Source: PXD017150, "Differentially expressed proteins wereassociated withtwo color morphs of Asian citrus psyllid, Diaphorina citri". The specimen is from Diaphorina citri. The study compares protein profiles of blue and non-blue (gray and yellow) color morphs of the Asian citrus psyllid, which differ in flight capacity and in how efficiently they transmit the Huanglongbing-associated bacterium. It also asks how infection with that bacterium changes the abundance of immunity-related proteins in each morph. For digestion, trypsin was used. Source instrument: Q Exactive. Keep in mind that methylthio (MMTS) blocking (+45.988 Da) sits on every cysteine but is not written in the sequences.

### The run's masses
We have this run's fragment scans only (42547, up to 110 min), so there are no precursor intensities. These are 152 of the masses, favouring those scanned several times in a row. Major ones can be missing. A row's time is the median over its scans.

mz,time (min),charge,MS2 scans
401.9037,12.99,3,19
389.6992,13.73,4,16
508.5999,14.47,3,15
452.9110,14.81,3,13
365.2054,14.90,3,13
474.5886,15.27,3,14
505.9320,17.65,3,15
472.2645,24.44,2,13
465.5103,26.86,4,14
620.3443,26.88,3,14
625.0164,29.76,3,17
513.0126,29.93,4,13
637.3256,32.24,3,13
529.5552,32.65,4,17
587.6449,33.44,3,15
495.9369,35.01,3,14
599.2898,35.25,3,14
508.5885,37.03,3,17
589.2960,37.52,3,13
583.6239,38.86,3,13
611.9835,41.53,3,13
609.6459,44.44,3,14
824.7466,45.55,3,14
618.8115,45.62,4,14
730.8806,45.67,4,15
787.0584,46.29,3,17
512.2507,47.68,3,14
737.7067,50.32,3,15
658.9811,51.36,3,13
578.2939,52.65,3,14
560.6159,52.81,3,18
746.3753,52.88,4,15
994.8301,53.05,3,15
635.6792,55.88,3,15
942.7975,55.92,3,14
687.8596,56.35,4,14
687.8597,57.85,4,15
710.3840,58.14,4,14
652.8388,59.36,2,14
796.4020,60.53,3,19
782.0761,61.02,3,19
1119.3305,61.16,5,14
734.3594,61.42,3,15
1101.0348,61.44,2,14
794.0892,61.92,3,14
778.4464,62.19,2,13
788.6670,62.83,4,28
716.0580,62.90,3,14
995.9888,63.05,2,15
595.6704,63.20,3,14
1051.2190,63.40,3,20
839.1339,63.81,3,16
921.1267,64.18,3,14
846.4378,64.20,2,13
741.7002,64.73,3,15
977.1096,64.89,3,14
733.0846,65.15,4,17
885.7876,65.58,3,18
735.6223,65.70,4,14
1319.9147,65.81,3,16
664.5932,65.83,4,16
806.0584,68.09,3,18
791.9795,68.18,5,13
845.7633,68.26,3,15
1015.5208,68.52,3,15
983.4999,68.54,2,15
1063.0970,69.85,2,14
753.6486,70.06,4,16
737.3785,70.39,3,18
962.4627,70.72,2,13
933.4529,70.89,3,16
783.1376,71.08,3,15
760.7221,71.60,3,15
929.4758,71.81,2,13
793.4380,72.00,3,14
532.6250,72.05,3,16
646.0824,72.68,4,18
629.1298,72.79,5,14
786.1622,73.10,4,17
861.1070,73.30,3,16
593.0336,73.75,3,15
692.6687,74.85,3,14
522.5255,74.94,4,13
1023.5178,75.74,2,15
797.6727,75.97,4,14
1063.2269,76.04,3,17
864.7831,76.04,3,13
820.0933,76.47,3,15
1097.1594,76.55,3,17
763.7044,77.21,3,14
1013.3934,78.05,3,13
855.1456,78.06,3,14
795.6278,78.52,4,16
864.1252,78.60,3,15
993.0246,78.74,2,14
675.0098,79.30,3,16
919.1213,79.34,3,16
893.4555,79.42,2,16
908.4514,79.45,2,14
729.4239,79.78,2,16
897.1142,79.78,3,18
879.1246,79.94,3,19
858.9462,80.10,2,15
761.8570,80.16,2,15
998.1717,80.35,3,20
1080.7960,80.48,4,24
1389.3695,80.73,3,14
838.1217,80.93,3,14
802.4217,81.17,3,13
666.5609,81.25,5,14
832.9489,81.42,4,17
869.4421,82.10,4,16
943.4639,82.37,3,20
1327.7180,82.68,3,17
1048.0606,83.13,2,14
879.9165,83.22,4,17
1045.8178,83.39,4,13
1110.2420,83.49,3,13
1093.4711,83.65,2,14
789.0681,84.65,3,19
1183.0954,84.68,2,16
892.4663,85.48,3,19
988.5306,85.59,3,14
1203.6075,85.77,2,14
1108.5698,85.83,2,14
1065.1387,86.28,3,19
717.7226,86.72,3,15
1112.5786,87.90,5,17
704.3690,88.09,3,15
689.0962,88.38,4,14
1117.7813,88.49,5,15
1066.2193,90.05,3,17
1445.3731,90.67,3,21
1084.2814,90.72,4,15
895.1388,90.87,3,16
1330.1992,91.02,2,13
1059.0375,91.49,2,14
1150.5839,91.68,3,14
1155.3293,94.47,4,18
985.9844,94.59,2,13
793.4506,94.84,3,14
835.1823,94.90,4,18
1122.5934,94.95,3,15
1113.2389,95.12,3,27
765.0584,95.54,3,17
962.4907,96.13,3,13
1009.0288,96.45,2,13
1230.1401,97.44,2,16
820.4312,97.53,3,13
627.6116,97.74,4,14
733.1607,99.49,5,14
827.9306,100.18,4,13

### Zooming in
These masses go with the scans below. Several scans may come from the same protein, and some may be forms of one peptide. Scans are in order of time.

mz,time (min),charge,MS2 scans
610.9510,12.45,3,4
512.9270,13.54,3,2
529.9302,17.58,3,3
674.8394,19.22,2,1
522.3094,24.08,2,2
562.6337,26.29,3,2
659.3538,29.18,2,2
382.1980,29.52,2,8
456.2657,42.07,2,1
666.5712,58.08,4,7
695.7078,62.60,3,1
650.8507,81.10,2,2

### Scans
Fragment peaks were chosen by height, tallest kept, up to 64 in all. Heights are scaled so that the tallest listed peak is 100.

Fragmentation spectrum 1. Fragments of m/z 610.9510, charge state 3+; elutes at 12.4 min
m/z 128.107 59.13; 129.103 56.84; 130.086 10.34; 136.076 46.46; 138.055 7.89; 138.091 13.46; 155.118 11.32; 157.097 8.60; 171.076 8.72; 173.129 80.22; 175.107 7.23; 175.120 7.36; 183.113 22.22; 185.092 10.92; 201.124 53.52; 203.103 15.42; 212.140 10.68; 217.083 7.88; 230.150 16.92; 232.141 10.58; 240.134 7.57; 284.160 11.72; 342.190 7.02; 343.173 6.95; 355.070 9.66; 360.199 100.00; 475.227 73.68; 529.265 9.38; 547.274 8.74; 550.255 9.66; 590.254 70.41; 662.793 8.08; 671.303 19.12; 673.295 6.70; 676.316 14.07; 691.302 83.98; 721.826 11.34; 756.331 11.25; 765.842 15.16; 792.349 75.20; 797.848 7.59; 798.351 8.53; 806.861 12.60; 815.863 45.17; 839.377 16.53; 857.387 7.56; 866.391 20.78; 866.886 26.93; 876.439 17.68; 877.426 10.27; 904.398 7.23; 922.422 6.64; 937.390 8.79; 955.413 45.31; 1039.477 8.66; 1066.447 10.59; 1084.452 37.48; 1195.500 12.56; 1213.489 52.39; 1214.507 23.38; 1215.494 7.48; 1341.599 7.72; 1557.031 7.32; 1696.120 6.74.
Explained peaks:
  175.120 y(1)
  232.141 y(2)
  360.199 y(3)
  475.227 y(4)
  590.254 y(5)
  691.302 y(6)
  792.349 y(7)
  955.413 y(8)
  1084.452 y(9)
  1213.489 y(10)
  1341.599 y(11)
  671.303 y(11)^2
  721.826 y(12)^2
  815.863 y(14)^2
  866.391 y(15)^2
  201.124 b(2)
  876.439 b(8)
  342.190 y(3)-H2O
  343.173 y(3)-NH3
  673.295 y(6)-H2O
  1066.447 y(9)-H2O
  1195.500 y(10)-H2O
  662.793 y(11)-NH3^2
  756.331 y(13)-H2O^2
  806.861 y(14)-H2O^2
  857.387 y(15)-H2O^2
  183.113 b(2)-H2O
  284.160 b(3)-H2O
  173.129 a(2)
  175.107 internal TT-CO
  185.092 internal TT-H2O
  203.103 internal TT
  212.140 internal TK-H2O
  217.083 internal TD
  230.150 internal TK
  550.255 internal KEEY
  136.076 imm Y
  866.886 y(15)^2 isotope
Possible peptides: {"VTTSTKEEYTTDDQGR": "near certain, 99%"}

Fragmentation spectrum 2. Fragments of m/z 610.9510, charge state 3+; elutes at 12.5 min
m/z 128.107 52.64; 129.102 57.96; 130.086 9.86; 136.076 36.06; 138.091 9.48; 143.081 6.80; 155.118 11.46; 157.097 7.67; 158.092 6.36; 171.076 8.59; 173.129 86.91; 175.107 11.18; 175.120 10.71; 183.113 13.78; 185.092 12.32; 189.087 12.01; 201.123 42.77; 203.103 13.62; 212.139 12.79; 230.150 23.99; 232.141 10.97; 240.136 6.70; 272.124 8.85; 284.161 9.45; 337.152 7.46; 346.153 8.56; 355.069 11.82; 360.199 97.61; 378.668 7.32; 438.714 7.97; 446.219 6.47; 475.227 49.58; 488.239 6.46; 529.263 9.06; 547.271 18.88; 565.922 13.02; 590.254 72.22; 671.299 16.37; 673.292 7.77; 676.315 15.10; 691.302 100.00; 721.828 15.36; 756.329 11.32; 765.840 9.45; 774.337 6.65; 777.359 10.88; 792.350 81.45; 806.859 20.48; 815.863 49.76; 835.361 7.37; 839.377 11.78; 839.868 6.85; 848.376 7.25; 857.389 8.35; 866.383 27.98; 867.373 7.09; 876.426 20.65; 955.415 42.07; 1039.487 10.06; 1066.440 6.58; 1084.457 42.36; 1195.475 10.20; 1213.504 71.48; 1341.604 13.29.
Same precursor as scan 1 and at about the same time. The peaks in common include that scan's y(8), y(9), y(10), y(11), y(11)^2, y(12)^2, y(14)^2 and y(15)^2.
Explained peaks:
  175.120 y(1)
  232.141 y(2)
  360.199 y(3)
  475.227 y(4)
  590.254 y(5)
  691.302 y(6)
  346.153 y(6)^2
  792.350 y(7)
  955.415 y(8)
  1084.457 y(9)
  1213.504 y(10)
  1341.604 y(11)
  671.299 y(11)^2
  721.828 y(12)^2
  815.863 y(14)^2
  866.383 y(15)^2
  201.123 b(2)
  876.426 b(8)
  438.714 b(8)^2
  1039.487 b(9)
  158.092 y(1)-NH3
  673.292 y(6)-H2O
  337.152 y(6)-H2O^2
  774.337 y(7)-H2O
  1066.440 y(9)-H2O
  1195.475 y(10)-H2O
  756.329 y(13)-H2O^2
  806.859 y(14)-H2O^2
  857.389 y(15)-H2O^2
  183.113 b(2)-H2O
  284.161 b(3)-H2O
  173.129 a(2)
  171.076 internal TS-H2O
  175.107 internal TT-CO
  185.092 internal TT-H2O
  189.087 internal TS
  203.103 internal TT
  212.139 internal TK-H2O
  230.150 internal TK
  488.239 internal TKEE
  136.076 imm Y
Possible peptides: {"VTTSTKEEYTTDDQGR": "near certain, 99%"}

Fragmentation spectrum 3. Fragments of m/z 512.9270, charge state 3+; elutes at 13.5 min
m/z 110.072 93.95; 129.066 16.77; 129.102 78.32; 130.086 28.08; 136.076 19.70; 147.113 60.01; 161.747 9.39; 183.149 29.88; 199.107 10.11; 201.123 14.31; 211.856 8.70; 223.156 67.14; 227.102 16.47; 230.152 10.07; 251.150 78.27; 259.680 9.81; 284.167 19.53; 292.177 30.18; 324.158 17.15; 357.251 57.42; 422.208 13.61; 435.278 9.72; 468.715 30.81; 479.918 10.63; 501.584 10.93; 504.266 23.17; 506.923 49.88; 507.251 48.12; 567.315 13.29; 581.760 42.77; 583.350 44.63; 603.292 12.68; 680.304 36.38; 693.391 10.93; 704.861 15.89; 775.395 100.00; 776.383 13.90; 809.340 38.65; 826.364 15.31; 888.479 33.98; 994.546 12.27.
Explained peaks:
  147.113 y(1)
  357.251 y(3)
  583.350 y(5)
  292.177 y(5)^2
  704.861 y(12)^2
  826.364 b(7)
  129.102 y(1)-H2O
  130.086 y(1)-NH3
  693.391 y(6)-H2O
  422.208 b(4)-NH3
  680.304 b(6)-NH3
  809.340 b(7)-NH3
  468.715 b(8)-H2O^2
  581.760 b(10)-H2O^2
  506.923 prec-H2O^3
  507.251 prec-NH3^3
  199.107 internal PE-CO
  227.102 internal PE
  324.158 internal PEP
Possible peptides: {"QGPREEEQPEPIK": "very likely, 90%"}

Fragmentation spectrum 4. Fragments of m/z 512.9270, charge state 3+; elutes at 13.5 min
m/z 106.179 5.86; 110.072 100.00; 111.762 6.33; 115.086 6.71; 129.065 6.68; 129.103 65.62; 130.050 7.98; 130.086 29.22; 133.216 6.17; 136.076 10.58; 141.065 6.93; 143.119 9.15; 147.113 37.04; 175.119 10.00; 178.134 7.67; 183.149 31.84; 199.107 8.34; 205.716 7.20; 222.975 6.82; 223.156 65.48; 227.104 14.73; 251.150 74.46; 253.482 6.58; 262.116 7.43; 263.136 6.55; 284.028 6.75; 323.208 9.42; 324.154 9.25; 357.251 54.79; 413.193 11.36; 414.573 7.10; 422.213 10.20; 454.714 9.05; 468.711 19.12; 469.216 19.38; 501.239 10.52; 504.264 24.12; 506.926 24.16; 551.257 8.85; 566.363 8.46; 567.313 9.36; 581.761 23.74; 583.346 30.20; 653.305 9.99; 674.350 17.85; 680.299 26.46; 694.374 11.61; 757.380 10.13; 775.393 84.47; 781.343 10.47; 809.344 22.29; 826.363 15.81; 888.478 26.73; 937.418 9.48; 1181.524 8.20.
Same precursor as scan 3 and at about the same time. Recurring here: scan 3's b(7), y(1), y(3) and y(5).
Explained peaks:
  147.113 y(1)
  357.251 y(3)
  583.346 y(5)
  826.363 b(7)
  129.103 y(1)-H2O
  130.086 y(1)-NH3
  694.374 y(6)-NH3
  422.213 b(4)-NH3
  551.257 b(5)-NH3
  680.299 b(6)-NH3
  809.344 b(7)-NH3
  937.418 b(8)-NH3
  468.711 b(8)-H2O^2
  581.761 b(10)-H2O^2
  506.926 prec-H2O^3
  324.154 internal PEP
  469.216 b(8)-H2O^2 isotope
Possible peptides: {"QGPREEEQPEPIK": "very likely, 90%"}

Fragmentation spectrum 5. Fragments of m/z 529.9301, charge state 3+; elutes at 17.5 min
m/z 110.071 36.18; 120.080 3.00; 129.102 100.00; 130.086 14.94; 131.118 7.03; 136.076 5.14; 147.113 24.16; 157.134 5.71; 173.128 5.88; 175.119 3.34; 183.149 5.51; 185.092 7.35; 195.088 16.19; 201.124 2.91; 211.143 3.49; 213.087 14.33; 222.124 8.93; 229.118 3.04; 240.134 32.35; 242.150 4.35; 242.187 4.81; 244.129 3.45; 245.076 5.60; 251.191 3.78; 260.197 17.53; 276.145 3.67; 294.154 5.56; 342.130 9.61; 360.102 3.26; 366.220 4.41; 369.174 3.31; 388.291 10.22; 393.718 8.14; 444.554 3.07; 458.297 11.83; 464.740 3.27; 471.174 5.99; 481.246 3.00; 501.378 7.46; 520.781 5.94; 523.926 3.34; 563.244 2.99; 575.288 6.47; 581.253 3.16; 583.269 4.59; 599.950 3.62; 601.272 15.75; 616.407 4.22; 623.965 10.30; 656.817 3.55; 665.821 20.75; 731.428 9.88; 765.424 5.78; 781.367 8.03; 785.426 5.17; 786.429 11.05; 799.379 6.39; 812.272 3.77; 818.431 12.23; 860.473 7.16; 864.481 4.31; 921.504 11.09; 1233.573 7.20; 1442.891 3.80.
Explained peaks:
  147.113 y(1)
  260.197 y(2)
  388.291 y(3)
  501.378 y(4)
  251.191 y(4)^2
  616.407 y(5)
  731.428 y(6)
  366.220 y(6)^2
  860.473 y(7)
  1233.573 y(10)
  665.821 y(11)^2
  129.102 y(1)-H2O
  130.086 y(1)-NH3
  242.187 y(2)-H2O
  656.817 y(11)-H2O^2
  240.134 b(2)-H2O
  581.253 b(5)-H2O
  523.926 prec-H2O^3
  342.130 internal PDE
  360.102 internal EDD
  471.174 internal PDEE
Possible peptides: {"EKPDEEEDDIKLK": "near certain, 99%"}
Probable co-eluting peptide: HGVSGYPTLK (2+), giving b(2) 195.088, b(3) 294.154, y(4) 458.297, b(6) 601.272, y(8) 864.481, y(9) 921.504

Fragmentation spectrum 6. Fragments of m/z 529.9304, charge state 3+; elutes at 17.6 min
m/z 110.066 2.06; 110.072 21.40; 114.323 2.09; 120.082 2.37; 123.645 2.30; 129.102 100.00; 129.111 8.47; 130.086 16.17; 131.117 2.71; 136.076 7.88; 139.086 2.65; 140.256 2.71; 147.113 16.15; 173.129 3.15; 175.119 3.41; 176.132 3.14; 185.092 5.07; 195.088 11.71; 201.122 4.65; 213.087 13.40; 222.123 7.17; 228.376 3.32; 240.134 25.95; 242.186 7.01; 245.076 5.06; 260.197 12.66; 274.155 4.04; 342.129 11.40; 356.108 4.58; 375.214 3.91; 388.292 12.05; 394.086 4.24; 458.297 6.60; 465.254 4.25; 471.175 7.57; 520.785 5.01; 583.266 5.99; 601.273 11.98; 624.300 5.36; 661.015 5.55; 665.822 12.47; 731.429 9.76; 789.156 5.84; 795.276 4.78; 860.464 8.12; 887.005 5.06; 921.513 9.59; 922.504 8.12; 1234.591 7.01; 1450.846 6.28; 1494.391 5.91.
The same precursor as scan 5 and at about the same time. The peaks in common include that scan's y(1), y(2), y(3), y(6), y(7) and y(11)^2.
Explained peaks:
  147.113 y(1)
  260.197 y(2)
  388.292 y(3)
  731.429 y(6)
  860.464 y(7)
  665.822 y(11)^2
  129.102 y(1)-H2O
  130.086 y(1)-NH3
  242.186 y(2)-H2O
  240.134 b(2)-H2O
  342.129 internal PDE
  471.175 internal PDEE
Possible peptides: {"EKPDEEEDDIKLK": "near certain, 99%"}

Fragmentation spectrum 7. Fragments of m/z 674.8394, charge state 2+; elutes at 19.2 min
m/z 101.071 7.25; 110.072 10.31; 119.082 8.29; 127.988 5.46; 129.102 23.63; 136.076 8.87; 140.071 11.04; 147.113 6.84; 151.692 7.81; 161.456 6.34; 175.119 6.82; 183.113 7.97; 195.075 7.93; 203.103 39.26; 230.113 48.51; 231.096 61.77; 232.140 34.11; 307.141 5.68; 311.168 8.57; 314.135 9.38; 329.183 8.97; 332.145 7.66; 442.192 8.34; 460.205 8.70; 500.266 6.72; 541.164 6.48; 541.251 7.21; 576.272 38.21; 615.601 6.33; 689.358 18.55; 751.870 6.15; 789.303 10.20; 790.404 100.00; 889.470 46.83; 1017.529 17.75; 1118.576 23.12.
Explained peaks:
  175.119 y(1)
  232.140 y(2)
  576.272 y(5)
  689.358 y(6)
  790.404 y(7)
  889.470 y(8)
  1017.529 y(9)
  1118.576 y(10)
  231.096 b(2)
  332.145 b(3)
  460.205 b(4)
  500.266 y(9)-H2O^2
  314.135 b(3)-H2O
  442.192 b(4)-H2O
  203.103 a(2)
  230.113 internal TQ
  311.168 internal TQV-H2O
  329.183 internal TQV
  101.071 imm Q
Possible peptides: {"TETQVTITQDGR": "near certain, 99%"}

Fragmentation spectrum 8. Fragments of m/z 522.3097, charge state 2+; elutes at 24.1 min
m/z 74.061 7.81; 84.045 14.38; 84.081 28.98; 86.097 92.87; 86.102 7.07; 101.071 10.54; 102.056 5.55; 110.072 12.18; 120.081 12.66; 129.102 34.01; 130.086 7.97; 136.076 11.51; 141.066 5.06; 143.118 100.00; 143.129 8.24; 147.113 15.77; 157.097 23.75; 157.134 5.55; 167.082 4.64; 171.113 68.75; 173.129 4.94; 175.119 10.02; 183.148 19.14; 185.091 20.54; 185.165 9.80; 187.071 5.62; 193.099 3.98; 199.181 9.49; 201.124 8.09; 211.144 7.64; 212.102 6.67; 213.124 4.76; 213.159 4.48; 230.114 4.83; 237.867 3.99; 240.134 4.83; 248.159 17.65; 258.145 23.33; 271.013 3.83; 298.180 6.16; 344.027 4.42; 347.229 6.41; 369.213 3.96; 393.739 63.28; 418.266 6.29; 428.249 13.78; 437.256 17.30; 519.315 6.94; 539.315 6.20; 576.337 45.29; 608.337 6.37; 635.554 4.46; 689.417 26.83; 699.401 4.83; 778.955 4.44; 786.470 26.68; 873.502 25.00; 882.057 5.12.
Explained peaks:
  147.113 y(1)
  248.159 y(2)
  347.229 y(3)
  418.266 y(4)
  519.315 y(5)
  576.337 y(6)
  689.417 y(7)
  786.470 y(8)
  393.739 y(8)^2
  873.502 y(9)
  437.256 y(9)^2
  171.113 b(2)
  258.145 b(3)
  129.102 y(1)-H2O
  130.086 y(1)-NH3
  428.249 y(9)-H2O^2
  240.134 b(3)-H2O
  608.337 b(7)-H2O
  143.118 a(2)
  157.097 internal SP-CO
  167.082 internal SP-H2O
  173.129 internal VT-CO
  183.148 internal PL-CO
  185.091 internal SP
  201.124 internal VT
  211.144 internal PL
  212.102 internal GTA-H2O
  230.114 internal GTA
  369.213 internal PLGT
  539.315 internal PLGTAV
  74.061 imm T
  84.081 imm K-NH3
  86.097 imm L/I
Possible peptides: {"AVSPLGTAVTK": "near certain, 99%"}

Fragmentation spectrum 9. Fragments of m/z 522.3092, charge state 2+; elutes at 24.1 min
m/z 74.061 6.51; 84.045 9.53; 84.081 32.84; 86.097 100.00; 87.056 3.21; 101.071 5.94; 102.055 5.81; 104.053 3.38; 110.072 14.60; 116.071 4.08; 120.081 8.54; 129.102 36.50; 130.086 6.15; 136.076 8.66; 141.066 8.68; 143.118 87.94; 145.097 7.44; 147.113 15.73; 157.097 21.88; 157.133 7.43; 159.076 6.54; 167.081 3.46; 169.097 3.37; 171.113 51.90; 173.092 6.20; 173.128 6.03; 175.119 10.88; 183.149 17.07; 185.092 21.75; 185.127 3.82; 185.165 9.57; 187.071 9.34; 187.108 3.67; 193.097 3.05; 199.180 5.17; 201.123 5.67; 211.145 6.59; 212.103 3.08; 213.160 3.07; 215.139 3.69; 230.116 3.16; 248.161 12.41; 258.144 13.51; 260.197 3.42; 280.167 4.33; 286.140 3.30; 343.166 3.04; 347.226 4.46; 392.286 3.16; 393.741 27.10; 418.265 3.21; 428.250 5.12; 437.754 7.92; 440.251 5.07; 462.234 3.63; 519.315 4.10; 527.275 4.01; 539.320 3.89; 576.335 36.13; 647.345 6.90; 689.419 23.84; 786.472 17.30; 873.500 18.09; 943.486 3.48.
Same precursor as scan 8 and at about the same time. Recurring here: that scan's y(3), y(4), y(5), y(6), y(7), y(8), y(8)^2 and y(9).
Explained peaks:
  147.113 y(1)
  248.161 y(2)
  347.226 y(3)
  418.265 y(4)
  519.315 y(5)
  576.335 y(6)
  689.419 y(7)
  786.472 y(8)
  393.741 y(8)^2
  873.500 y(9)
  171.113 b(2)
  258.144 b(3)
  129.102 y(1)-H2O
  130.086 y(1)-NH3
  428.250 y(9)-H2O^2
  143.118 a(2)
  141.066 internal GT-H2O
  145.097 internal TA-CO
  157.097 internal SP-CO
  159.076 internal GT
  167.081 internal SP-H2O
  169.097 internal VS-H2O
  173.092 internal TA
  173.128 internal VT-CO
  183.149 internal PL-CO
  185.092 internal SP
  187.108 internal VS
  201.123 internal VT
  211.145 internal PL
  440.251 internal PLGTA
  539.320 internal PLGTAV
  74.061 imm T
  84.081 imm K-NH3
  86.097 imm L/I
Possible peptides: {"AVSPLGTAVTK": "near certain, 99%"}

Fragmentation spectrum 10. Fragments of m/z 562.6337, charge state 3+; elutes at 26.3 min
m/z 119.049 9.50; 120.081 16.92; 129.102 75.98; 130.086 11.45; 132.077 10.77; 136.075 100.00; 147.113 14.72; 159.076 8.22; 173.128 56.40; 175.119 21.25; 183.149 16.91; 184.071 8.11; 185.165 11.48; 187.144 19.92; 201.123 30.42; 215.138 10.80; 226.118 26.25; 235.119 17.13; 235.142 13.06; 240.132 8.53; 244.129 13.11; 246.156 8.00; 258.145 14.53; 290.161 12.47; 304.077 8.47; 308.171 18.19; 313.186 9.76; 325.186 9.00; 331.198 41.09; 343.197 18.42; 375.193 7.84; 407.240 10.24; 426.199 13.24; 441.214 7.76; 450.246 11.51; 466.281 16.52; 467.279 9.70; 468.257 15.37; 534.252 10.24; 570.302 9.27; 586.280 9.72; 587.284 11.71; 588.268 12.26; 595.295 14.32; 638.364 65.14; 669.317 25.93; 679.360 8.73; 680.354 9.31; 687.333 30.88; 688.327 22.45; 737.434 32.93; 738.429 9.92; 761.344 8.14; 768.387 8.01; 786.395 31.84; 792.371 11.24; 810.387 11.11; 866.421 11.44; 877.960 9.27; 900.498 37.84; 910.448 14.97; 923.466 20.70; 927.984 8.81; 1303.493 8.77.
Explained peaks:
  147.113 y(1)
  331.198 y(3)
  468.257 y(4)
  638.364 y(6)
  737.434 y(7)
  900.498 y(8)
  244.129 b(2)
  343.197 b(3)
  586.280 b(6)
  687.333 b(7)
  786.395 b(8)
  129.102 y(1)-H2O
  130.086 y(1)-NH3
  313.186 y(3)-H2O
  450.246 y(4)-H2O
  226.118 b(2)-H2O
  325.186 b(3)-H2O
  669.317 b(7)-H2O
  768.387 b(8)-H2O
  173.128 internal TV-CO
  201.123 internal TV
  235.119 internal HP
  308.171 internal GIH
  407.240 internal VGIH
  136.075 imm Y
Possible peptides: {"DKVN(deam)GATVYVGIHPSK": "very likely, 90%"}

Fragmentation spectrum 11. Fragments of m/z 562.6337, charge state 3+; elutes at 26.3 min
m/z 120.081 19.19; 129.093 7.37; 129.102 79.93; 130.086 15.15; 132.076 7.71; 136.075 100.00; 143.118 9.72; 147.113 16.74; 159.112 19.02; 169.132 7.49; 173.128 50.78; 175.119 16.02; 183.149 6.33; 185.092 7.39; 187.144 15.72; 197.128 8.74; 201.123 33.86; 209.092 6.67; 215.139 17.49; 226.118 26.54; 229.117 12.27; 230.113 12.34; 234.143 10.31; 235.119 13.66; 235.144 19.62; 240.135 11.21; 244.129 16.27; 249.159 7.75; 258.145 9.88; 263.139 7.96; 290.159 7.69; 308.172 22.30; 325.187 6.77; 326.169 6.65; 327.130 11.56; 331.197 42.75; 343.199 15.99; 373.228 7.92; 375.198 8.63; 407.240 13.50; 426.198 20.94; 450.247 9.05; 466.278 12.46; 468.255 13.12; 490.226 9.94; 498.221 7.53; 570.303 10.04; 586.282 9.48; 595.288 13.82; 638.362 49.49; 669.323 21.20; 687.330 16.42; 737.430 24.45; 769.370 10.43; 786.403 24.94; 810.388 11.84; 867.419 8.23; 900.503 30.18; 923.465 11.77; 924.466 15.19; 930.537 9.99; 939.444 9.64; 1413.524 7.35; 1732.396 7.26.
The same precursor as scan 10 and at about the same time. Recurring here: that scan's b(7), b(8), y(1), y(3), y(4), y(6), y(7) and y(8).
Explained peaks:
  147.113 y(1)
  234.143 y(2)
  331.197 y(3)
  468.255 y(4)
  638.362 y(6)
  737.430 y(7)
  900.503 y(8)
  244.129 b(2)
  343.199 b(3)
  586.282 b(6)
  687.330 b(7)
  786.403 b(8)
  129.102 y(1)-H2O
  130.086 y(1)-NH3
  450.247 y(4)-H2O
  226.118 b(2)-H2O
  325.187 b(3)-H2O
  326.169 b(3)-NH3
  498.221 b(5)-NH3
  669.323 b(7)-H2O
  769.370 b(8)-NH3
  173.128 internal TV-CO
  185.092 internal PS
  201.123 internal TV
  230.113 internal GAT
  235.119 internal HP
  235.144 internal VY-CO
  263.139 internal VY
  308.172 internal GIH
  407.240 internal VGIH
  136.075 imm Y
Possible peptides: {"DKVN(deam)GATVYVGIHPSK": "very likely, 90%"}

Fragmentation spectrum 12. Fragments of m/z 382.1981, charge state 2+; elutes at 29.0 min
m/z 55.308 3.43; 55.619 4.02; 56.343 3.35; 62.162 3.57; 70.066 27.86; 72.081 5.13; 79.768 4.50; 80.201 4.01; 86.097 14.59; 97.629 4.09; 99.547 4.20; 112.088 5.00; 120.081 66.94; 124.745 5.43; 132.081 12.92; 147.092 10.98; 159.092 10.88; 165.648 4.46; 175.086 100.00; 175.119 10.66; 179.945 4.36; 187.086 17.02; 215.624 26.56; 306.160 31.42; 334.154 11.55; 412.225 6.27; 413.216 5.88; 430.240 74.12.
Explained peaks:
  175.119 y(1)
  306.160 y(2)
  112.088 imm R-NH3
Possible peptides: {"SKQGGMR": "very likely, 90%"}

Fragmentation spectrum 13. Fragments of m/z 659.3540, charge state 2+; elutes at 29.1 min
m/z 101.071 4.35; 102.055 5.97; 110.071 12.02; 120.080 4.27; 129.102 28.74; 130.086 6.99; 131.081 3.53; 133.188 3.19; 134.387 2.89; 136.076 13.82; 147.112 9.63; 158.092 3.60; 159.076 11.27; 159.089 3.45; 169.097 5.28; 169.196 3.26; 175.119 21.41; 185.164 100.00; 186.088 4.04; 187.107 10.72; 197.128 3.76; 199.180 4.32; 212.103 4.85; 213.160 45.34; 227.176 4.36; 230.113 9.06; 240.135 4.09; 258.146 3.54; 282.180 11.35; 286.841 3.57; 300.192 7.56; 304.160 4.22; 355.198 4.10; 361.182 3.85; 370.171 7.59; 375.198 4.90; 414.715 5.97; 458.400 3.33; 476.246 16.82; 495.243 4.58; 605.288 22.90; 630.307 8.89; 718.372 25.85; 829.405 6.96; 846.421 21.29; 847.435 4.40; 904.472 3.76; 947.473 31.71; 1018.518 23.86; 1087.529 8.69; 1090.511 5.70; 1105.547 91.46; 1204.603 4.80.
Explained peaks:
  175.119 y(1)
  304.160 y(2)
  375.198 y(3)
  476.246 y(4)
  605.288 y(5)
  718.372 y(6)
  846.421 y(7)
  947.473 y(8)
  1018.518 y(9)
  1105.547 y(10)
  1204.603 y(11)
  213.160 b(2)
  300.192 b(3)
  158.092 y(1)-NH3
  829.405 y(7)-NH3
  414.715 y(7)-H2O^2
  1087.529 y(10)-H2O
  282.180 b(3)-H2O
  185.164 a(2)
  131.081 internal SA-CO
  159.076 internal SA
  169.097 internal VS-H2O
  187.107 internal VS
  212.103 internal TQ-H2O
  230.113 internal TQ
  240.135 internal VSA-H2O
  258.146 internal VSA
  101.071 imm Q
  102.055 imm E
Possible peptides: {"IVSATQLETAER": "near certain, 99%"}

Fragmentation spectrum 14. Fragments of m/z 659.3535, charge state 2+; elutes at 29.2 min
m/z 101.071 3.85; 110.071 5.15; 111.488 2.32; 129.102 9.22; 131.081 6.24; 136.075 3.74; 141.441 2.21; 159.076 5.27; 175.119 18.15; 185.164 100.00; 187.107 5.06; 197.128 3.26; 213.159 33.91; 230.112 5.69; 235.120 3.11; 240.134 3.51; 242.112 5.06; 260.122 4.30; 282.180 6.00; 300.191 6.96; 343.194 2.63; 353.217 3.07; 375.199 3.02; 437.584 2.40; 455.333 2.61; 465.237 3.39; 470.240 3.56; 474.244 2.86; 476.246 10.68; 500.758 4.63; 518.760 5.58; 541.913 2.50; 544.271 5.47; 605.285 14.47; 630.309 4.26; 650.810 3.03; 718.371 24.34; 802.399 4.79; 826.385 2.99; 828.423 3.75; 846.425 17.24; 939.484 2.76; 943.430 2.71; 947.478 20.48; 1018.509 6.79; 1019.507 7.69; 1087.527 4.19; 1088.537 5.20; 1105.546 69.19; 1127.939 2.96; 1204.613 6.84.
Same precursor as scan 13 and at about the same time. Shared peaks include that scan's y(4), y(5), y(6), y(7), y(8), y(9), y(10) and y(11).
Explained peaks:
  175.119 y(1)
  375.199 y(3)
  476.246 y(4)
  605.285 y(5)
  718.371 y(6)
  846.425 y(7)
  947.478 y(8)
  474.244 y(8)^2
  1018.509 y(9)
  1105.546 y(10)
  1204.613 y(11)
  213.159 b(2)
  300.191 b(3)
  828.423 y(7)-H2O
  465.237 y(8)-H2O^2
  500.758 y(9)-H2O^2
  1087.527 y(10)-H2O
  544.271 y(10)-H2O^2
  282.180 b(3)-H2O
  353.217 b(4)-H2O
  185.164 a(2)
  131.081 internal SA-CO
  159.076 internal SA
  187.107 internal VS
  230.112 internal TQ
  242.112 internal SAT-H2O
  260.122 internal SAT
  343.194 internal TQL
  101.071 imm Q
  1019.507 y(9) isotope
  1088.537 y(10)-H2O isotope
Possible peptides: {"IVSATQLETAER": "near certain, 99%"}

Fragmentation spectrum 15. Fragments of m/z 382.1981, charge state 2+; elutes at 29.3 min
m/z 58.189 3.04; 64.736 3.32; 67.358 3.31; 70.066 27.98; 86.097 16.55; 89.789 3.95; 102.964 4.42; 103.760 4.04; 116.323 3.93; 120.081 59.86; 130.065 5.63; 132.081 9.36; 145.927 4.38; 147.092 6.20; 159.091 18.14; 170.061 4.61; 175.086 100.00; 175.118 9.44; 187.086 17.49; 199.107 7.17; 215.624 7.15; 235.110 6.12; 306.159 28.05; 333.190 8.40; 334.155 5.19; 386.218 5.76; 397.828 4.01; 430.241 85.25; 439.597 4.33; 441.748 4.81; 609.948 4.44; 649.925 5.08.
Explained peaks:
  175.118 y(1)
  306.159 y(2)
  199.107 b(2)-NH3
Possible peptides: {"SKQGGMR": "very likely, 85%"}

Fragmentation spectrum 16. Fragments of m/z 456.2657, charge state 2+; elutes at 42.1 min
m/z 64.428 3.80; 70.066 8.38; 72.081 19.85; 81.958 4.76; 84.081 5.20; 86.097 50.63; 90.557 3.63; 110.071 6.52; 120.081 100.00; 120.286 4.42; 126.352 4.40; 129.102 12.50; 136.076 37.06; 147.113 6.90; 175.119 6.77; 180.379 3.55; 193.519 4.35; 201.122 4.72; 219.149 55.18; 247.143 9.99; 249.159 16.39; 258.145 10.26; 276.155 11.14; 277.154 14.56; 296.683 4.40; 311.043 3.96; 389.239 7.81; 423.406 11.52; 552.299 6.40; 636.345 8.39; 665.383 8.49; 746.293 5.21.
Explained peaks:
  147.113 y(1)
  276.155 y(2)
  389.239 y(3)
  552.299 y(4)
  665.383 y(5)
  247.143 b(2)
  129.102 y(1)-H2O
  258.145 y(2)-H2O
  219.149 a(2)
  249.159 internal IY-CO
  277.154 internal IY
  72.081 imm V
  84.081 imm K-NH3
  86.097 imm L/I
  120.081 imm F
  136.076 imm Y
Possible peptides: {"FVIYIEK": "near certain, 99%"}

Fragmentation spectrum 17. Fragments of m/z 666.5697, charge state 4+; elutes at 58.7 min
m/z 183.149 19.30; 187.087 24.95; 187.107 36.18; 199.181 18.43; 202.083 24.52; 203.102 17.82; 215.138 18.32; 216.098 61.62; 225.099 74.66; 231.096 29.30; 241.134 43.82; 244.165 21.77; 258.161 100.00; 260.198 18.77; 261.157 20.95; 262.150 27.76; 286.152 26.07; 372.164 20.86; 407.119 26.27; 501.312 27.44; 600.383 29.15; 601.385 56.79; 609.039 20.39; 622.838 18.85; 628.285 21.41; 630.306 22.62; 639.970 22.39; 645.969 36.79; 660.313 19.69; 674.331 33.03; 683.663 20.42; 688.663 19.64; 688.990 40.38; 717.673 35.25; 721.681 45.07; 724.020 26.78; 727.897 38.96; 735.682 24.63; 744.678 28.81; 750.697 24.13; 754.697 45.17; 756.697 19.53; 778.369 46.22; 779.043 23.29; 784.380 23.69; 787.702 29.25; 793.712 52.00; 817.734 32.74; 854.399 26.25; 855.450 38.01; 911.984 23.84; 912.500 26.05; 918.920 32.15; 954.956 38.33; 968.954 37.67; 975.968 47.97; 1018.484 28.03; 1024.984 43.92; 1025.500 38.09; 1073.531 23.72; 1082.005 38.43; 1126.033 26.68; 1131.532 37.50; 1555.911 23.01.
Explained peaks: none
Possible peptides: unknown

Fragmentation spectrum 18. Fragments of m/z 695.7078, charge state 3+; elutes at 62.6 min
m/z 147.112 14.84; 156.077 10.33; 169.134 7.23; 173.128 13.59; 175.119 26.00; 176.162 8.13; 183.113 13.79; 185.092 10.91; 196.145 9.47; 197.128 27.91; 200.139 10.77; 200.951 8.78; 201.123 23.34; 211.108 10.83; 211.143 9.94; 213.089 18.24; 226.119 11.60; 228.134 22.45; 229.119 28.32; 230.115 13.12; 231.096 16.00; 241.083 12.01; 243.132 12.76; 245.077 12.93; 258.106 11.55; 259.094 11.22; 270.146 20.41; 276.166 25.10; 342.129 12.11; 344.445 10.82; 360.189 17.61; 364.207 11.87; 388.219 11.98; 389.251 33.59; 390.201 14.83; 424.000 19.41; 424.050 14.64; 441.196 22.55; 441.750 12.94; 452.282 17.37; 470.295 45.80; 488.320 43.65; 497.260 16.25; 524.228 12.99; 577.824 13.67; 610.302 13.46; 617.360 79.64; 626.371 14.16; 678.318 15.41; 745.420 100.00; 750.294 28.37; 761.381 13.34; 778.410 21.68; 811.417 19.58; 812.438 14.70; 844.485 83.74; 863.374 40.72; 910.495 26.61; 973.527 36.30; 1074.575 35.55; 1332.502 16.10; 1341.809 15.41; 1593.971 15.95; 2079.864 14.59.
Explained peaks:
  175.119 y(1)
  276.166 y(2)
  389.251 y(3)
  488.320 y(4)
  617.360 y(5)
  745.420 y(6)
  844.485 y(7)
  973.527 y(8)
  1074.575 y(9)
  229.119 b(2)
  470.295 b(4)
  811.417 b(7)
  910.495 b(8)
  364.207 y(6)-H2O^2
  211.108 b(2)-H2O
  452.282 b(4)-H2O
  497.260 b(9)-H2O^2
  201.123 a(2)
  185.092 internal PD-CO
  200.139 internal VQ-CO
  211.143 internal LP
  213.089 internal PD
  228.134 internal VQ
  230.115 internal QE-CO
  231.096 internal TE
  245.077 internal DE
  258.106 internal QE
  342.129 internal PDE
  441.196 internal PDEV
Possible peptides: {"LDKLPDEVTTEVQEVITR": "near certain, 99%"}

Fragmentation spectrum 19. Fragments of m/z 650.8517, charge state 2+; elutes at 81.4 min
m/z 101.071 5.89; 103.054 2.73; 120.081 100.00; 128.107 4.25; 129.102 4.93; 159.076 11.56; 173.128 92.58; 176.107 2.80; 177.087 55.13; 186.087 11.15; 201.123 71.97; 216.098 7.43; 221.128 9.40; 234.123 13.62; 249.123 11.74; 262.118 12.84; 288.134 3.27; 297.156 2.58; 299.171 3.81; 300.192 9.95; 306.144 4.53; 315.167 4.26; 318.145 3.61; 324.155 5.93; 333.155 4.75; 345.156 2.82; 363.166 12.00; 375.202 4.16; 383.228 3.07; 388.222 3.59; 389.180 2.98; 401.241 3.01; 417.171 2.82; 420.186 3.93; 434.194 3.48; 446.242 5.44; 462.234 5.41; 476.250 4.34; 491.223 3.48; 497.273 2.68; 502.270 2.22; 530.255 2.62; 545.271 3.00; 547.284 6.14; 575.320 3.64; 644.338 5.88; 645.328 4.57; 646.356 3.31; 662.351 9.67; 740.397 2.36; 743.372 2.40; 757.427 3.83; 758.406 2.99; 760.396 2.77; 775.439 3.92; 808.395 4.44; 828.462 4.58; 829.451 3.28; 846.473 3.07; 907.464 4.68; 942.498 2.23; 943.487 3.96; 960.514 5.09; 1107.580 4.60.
Explained peaks: none
Possible peptides: no peptide assigned

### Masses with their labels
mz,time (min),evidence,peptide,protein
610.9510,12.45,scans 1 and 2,VTTSTKEEYTTDDQGR,Titin (A0A3Q0JD23)
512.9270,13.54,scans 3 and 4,QGPREEEQPEPIK,Titin (A0A3Q0JD23)
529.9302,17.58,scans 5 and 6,EKPDEEEDDIKLK,Titin (A0A3Q0JD23)
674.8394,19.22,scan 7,TETQVTITQDGR,Titin (A0A3Q0JD23)
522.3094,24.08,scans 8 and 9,AVSPLGTAVTK,Titin (A0A3Q0JD23)
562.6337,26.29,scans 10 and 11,DKVN(deam)GATVYVGIHPSK,60S ribosomal protein L26 (Q0PY02)
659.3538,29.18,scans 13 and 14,IVSATQLETAER,Titin (A0A3Q0JD23)
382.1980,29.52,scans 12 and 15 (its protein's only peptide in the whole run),SKQGGMR,CDK5 regulatory subunit-associated protein 1-like (A0A1S4ESH0) (rests on one peptide)
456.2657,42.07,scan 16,FVIYIEK,60S ribosomal protein L26 (Q0PY02)
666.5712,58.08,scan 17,not assigned,-
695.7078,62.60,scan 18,LDKLPDEVTTEVQEVITR,Titin (A0A3Q0JD23)
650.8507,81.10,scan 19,not assigned,-

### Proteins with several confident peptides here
- Scans 1, 2, 3, 4, 5, 6, 7, 8, 9, 13, 14 and 18: 7 peptides of Titin (LOC103518851, A0A3Q0JD23). These scans cover residues 84-99, 152-163, 259-276, 3013-3025, 3028-3040, 6067-6077 and 6166-6177 of its 9015 residues.
- Scans 10, 11 and 16: 2 peptides of 60S ribosomal protein L26 (LOC103522681, Q0PY02). These scans cover residues 78-84 and 88-103 of its 153 residues.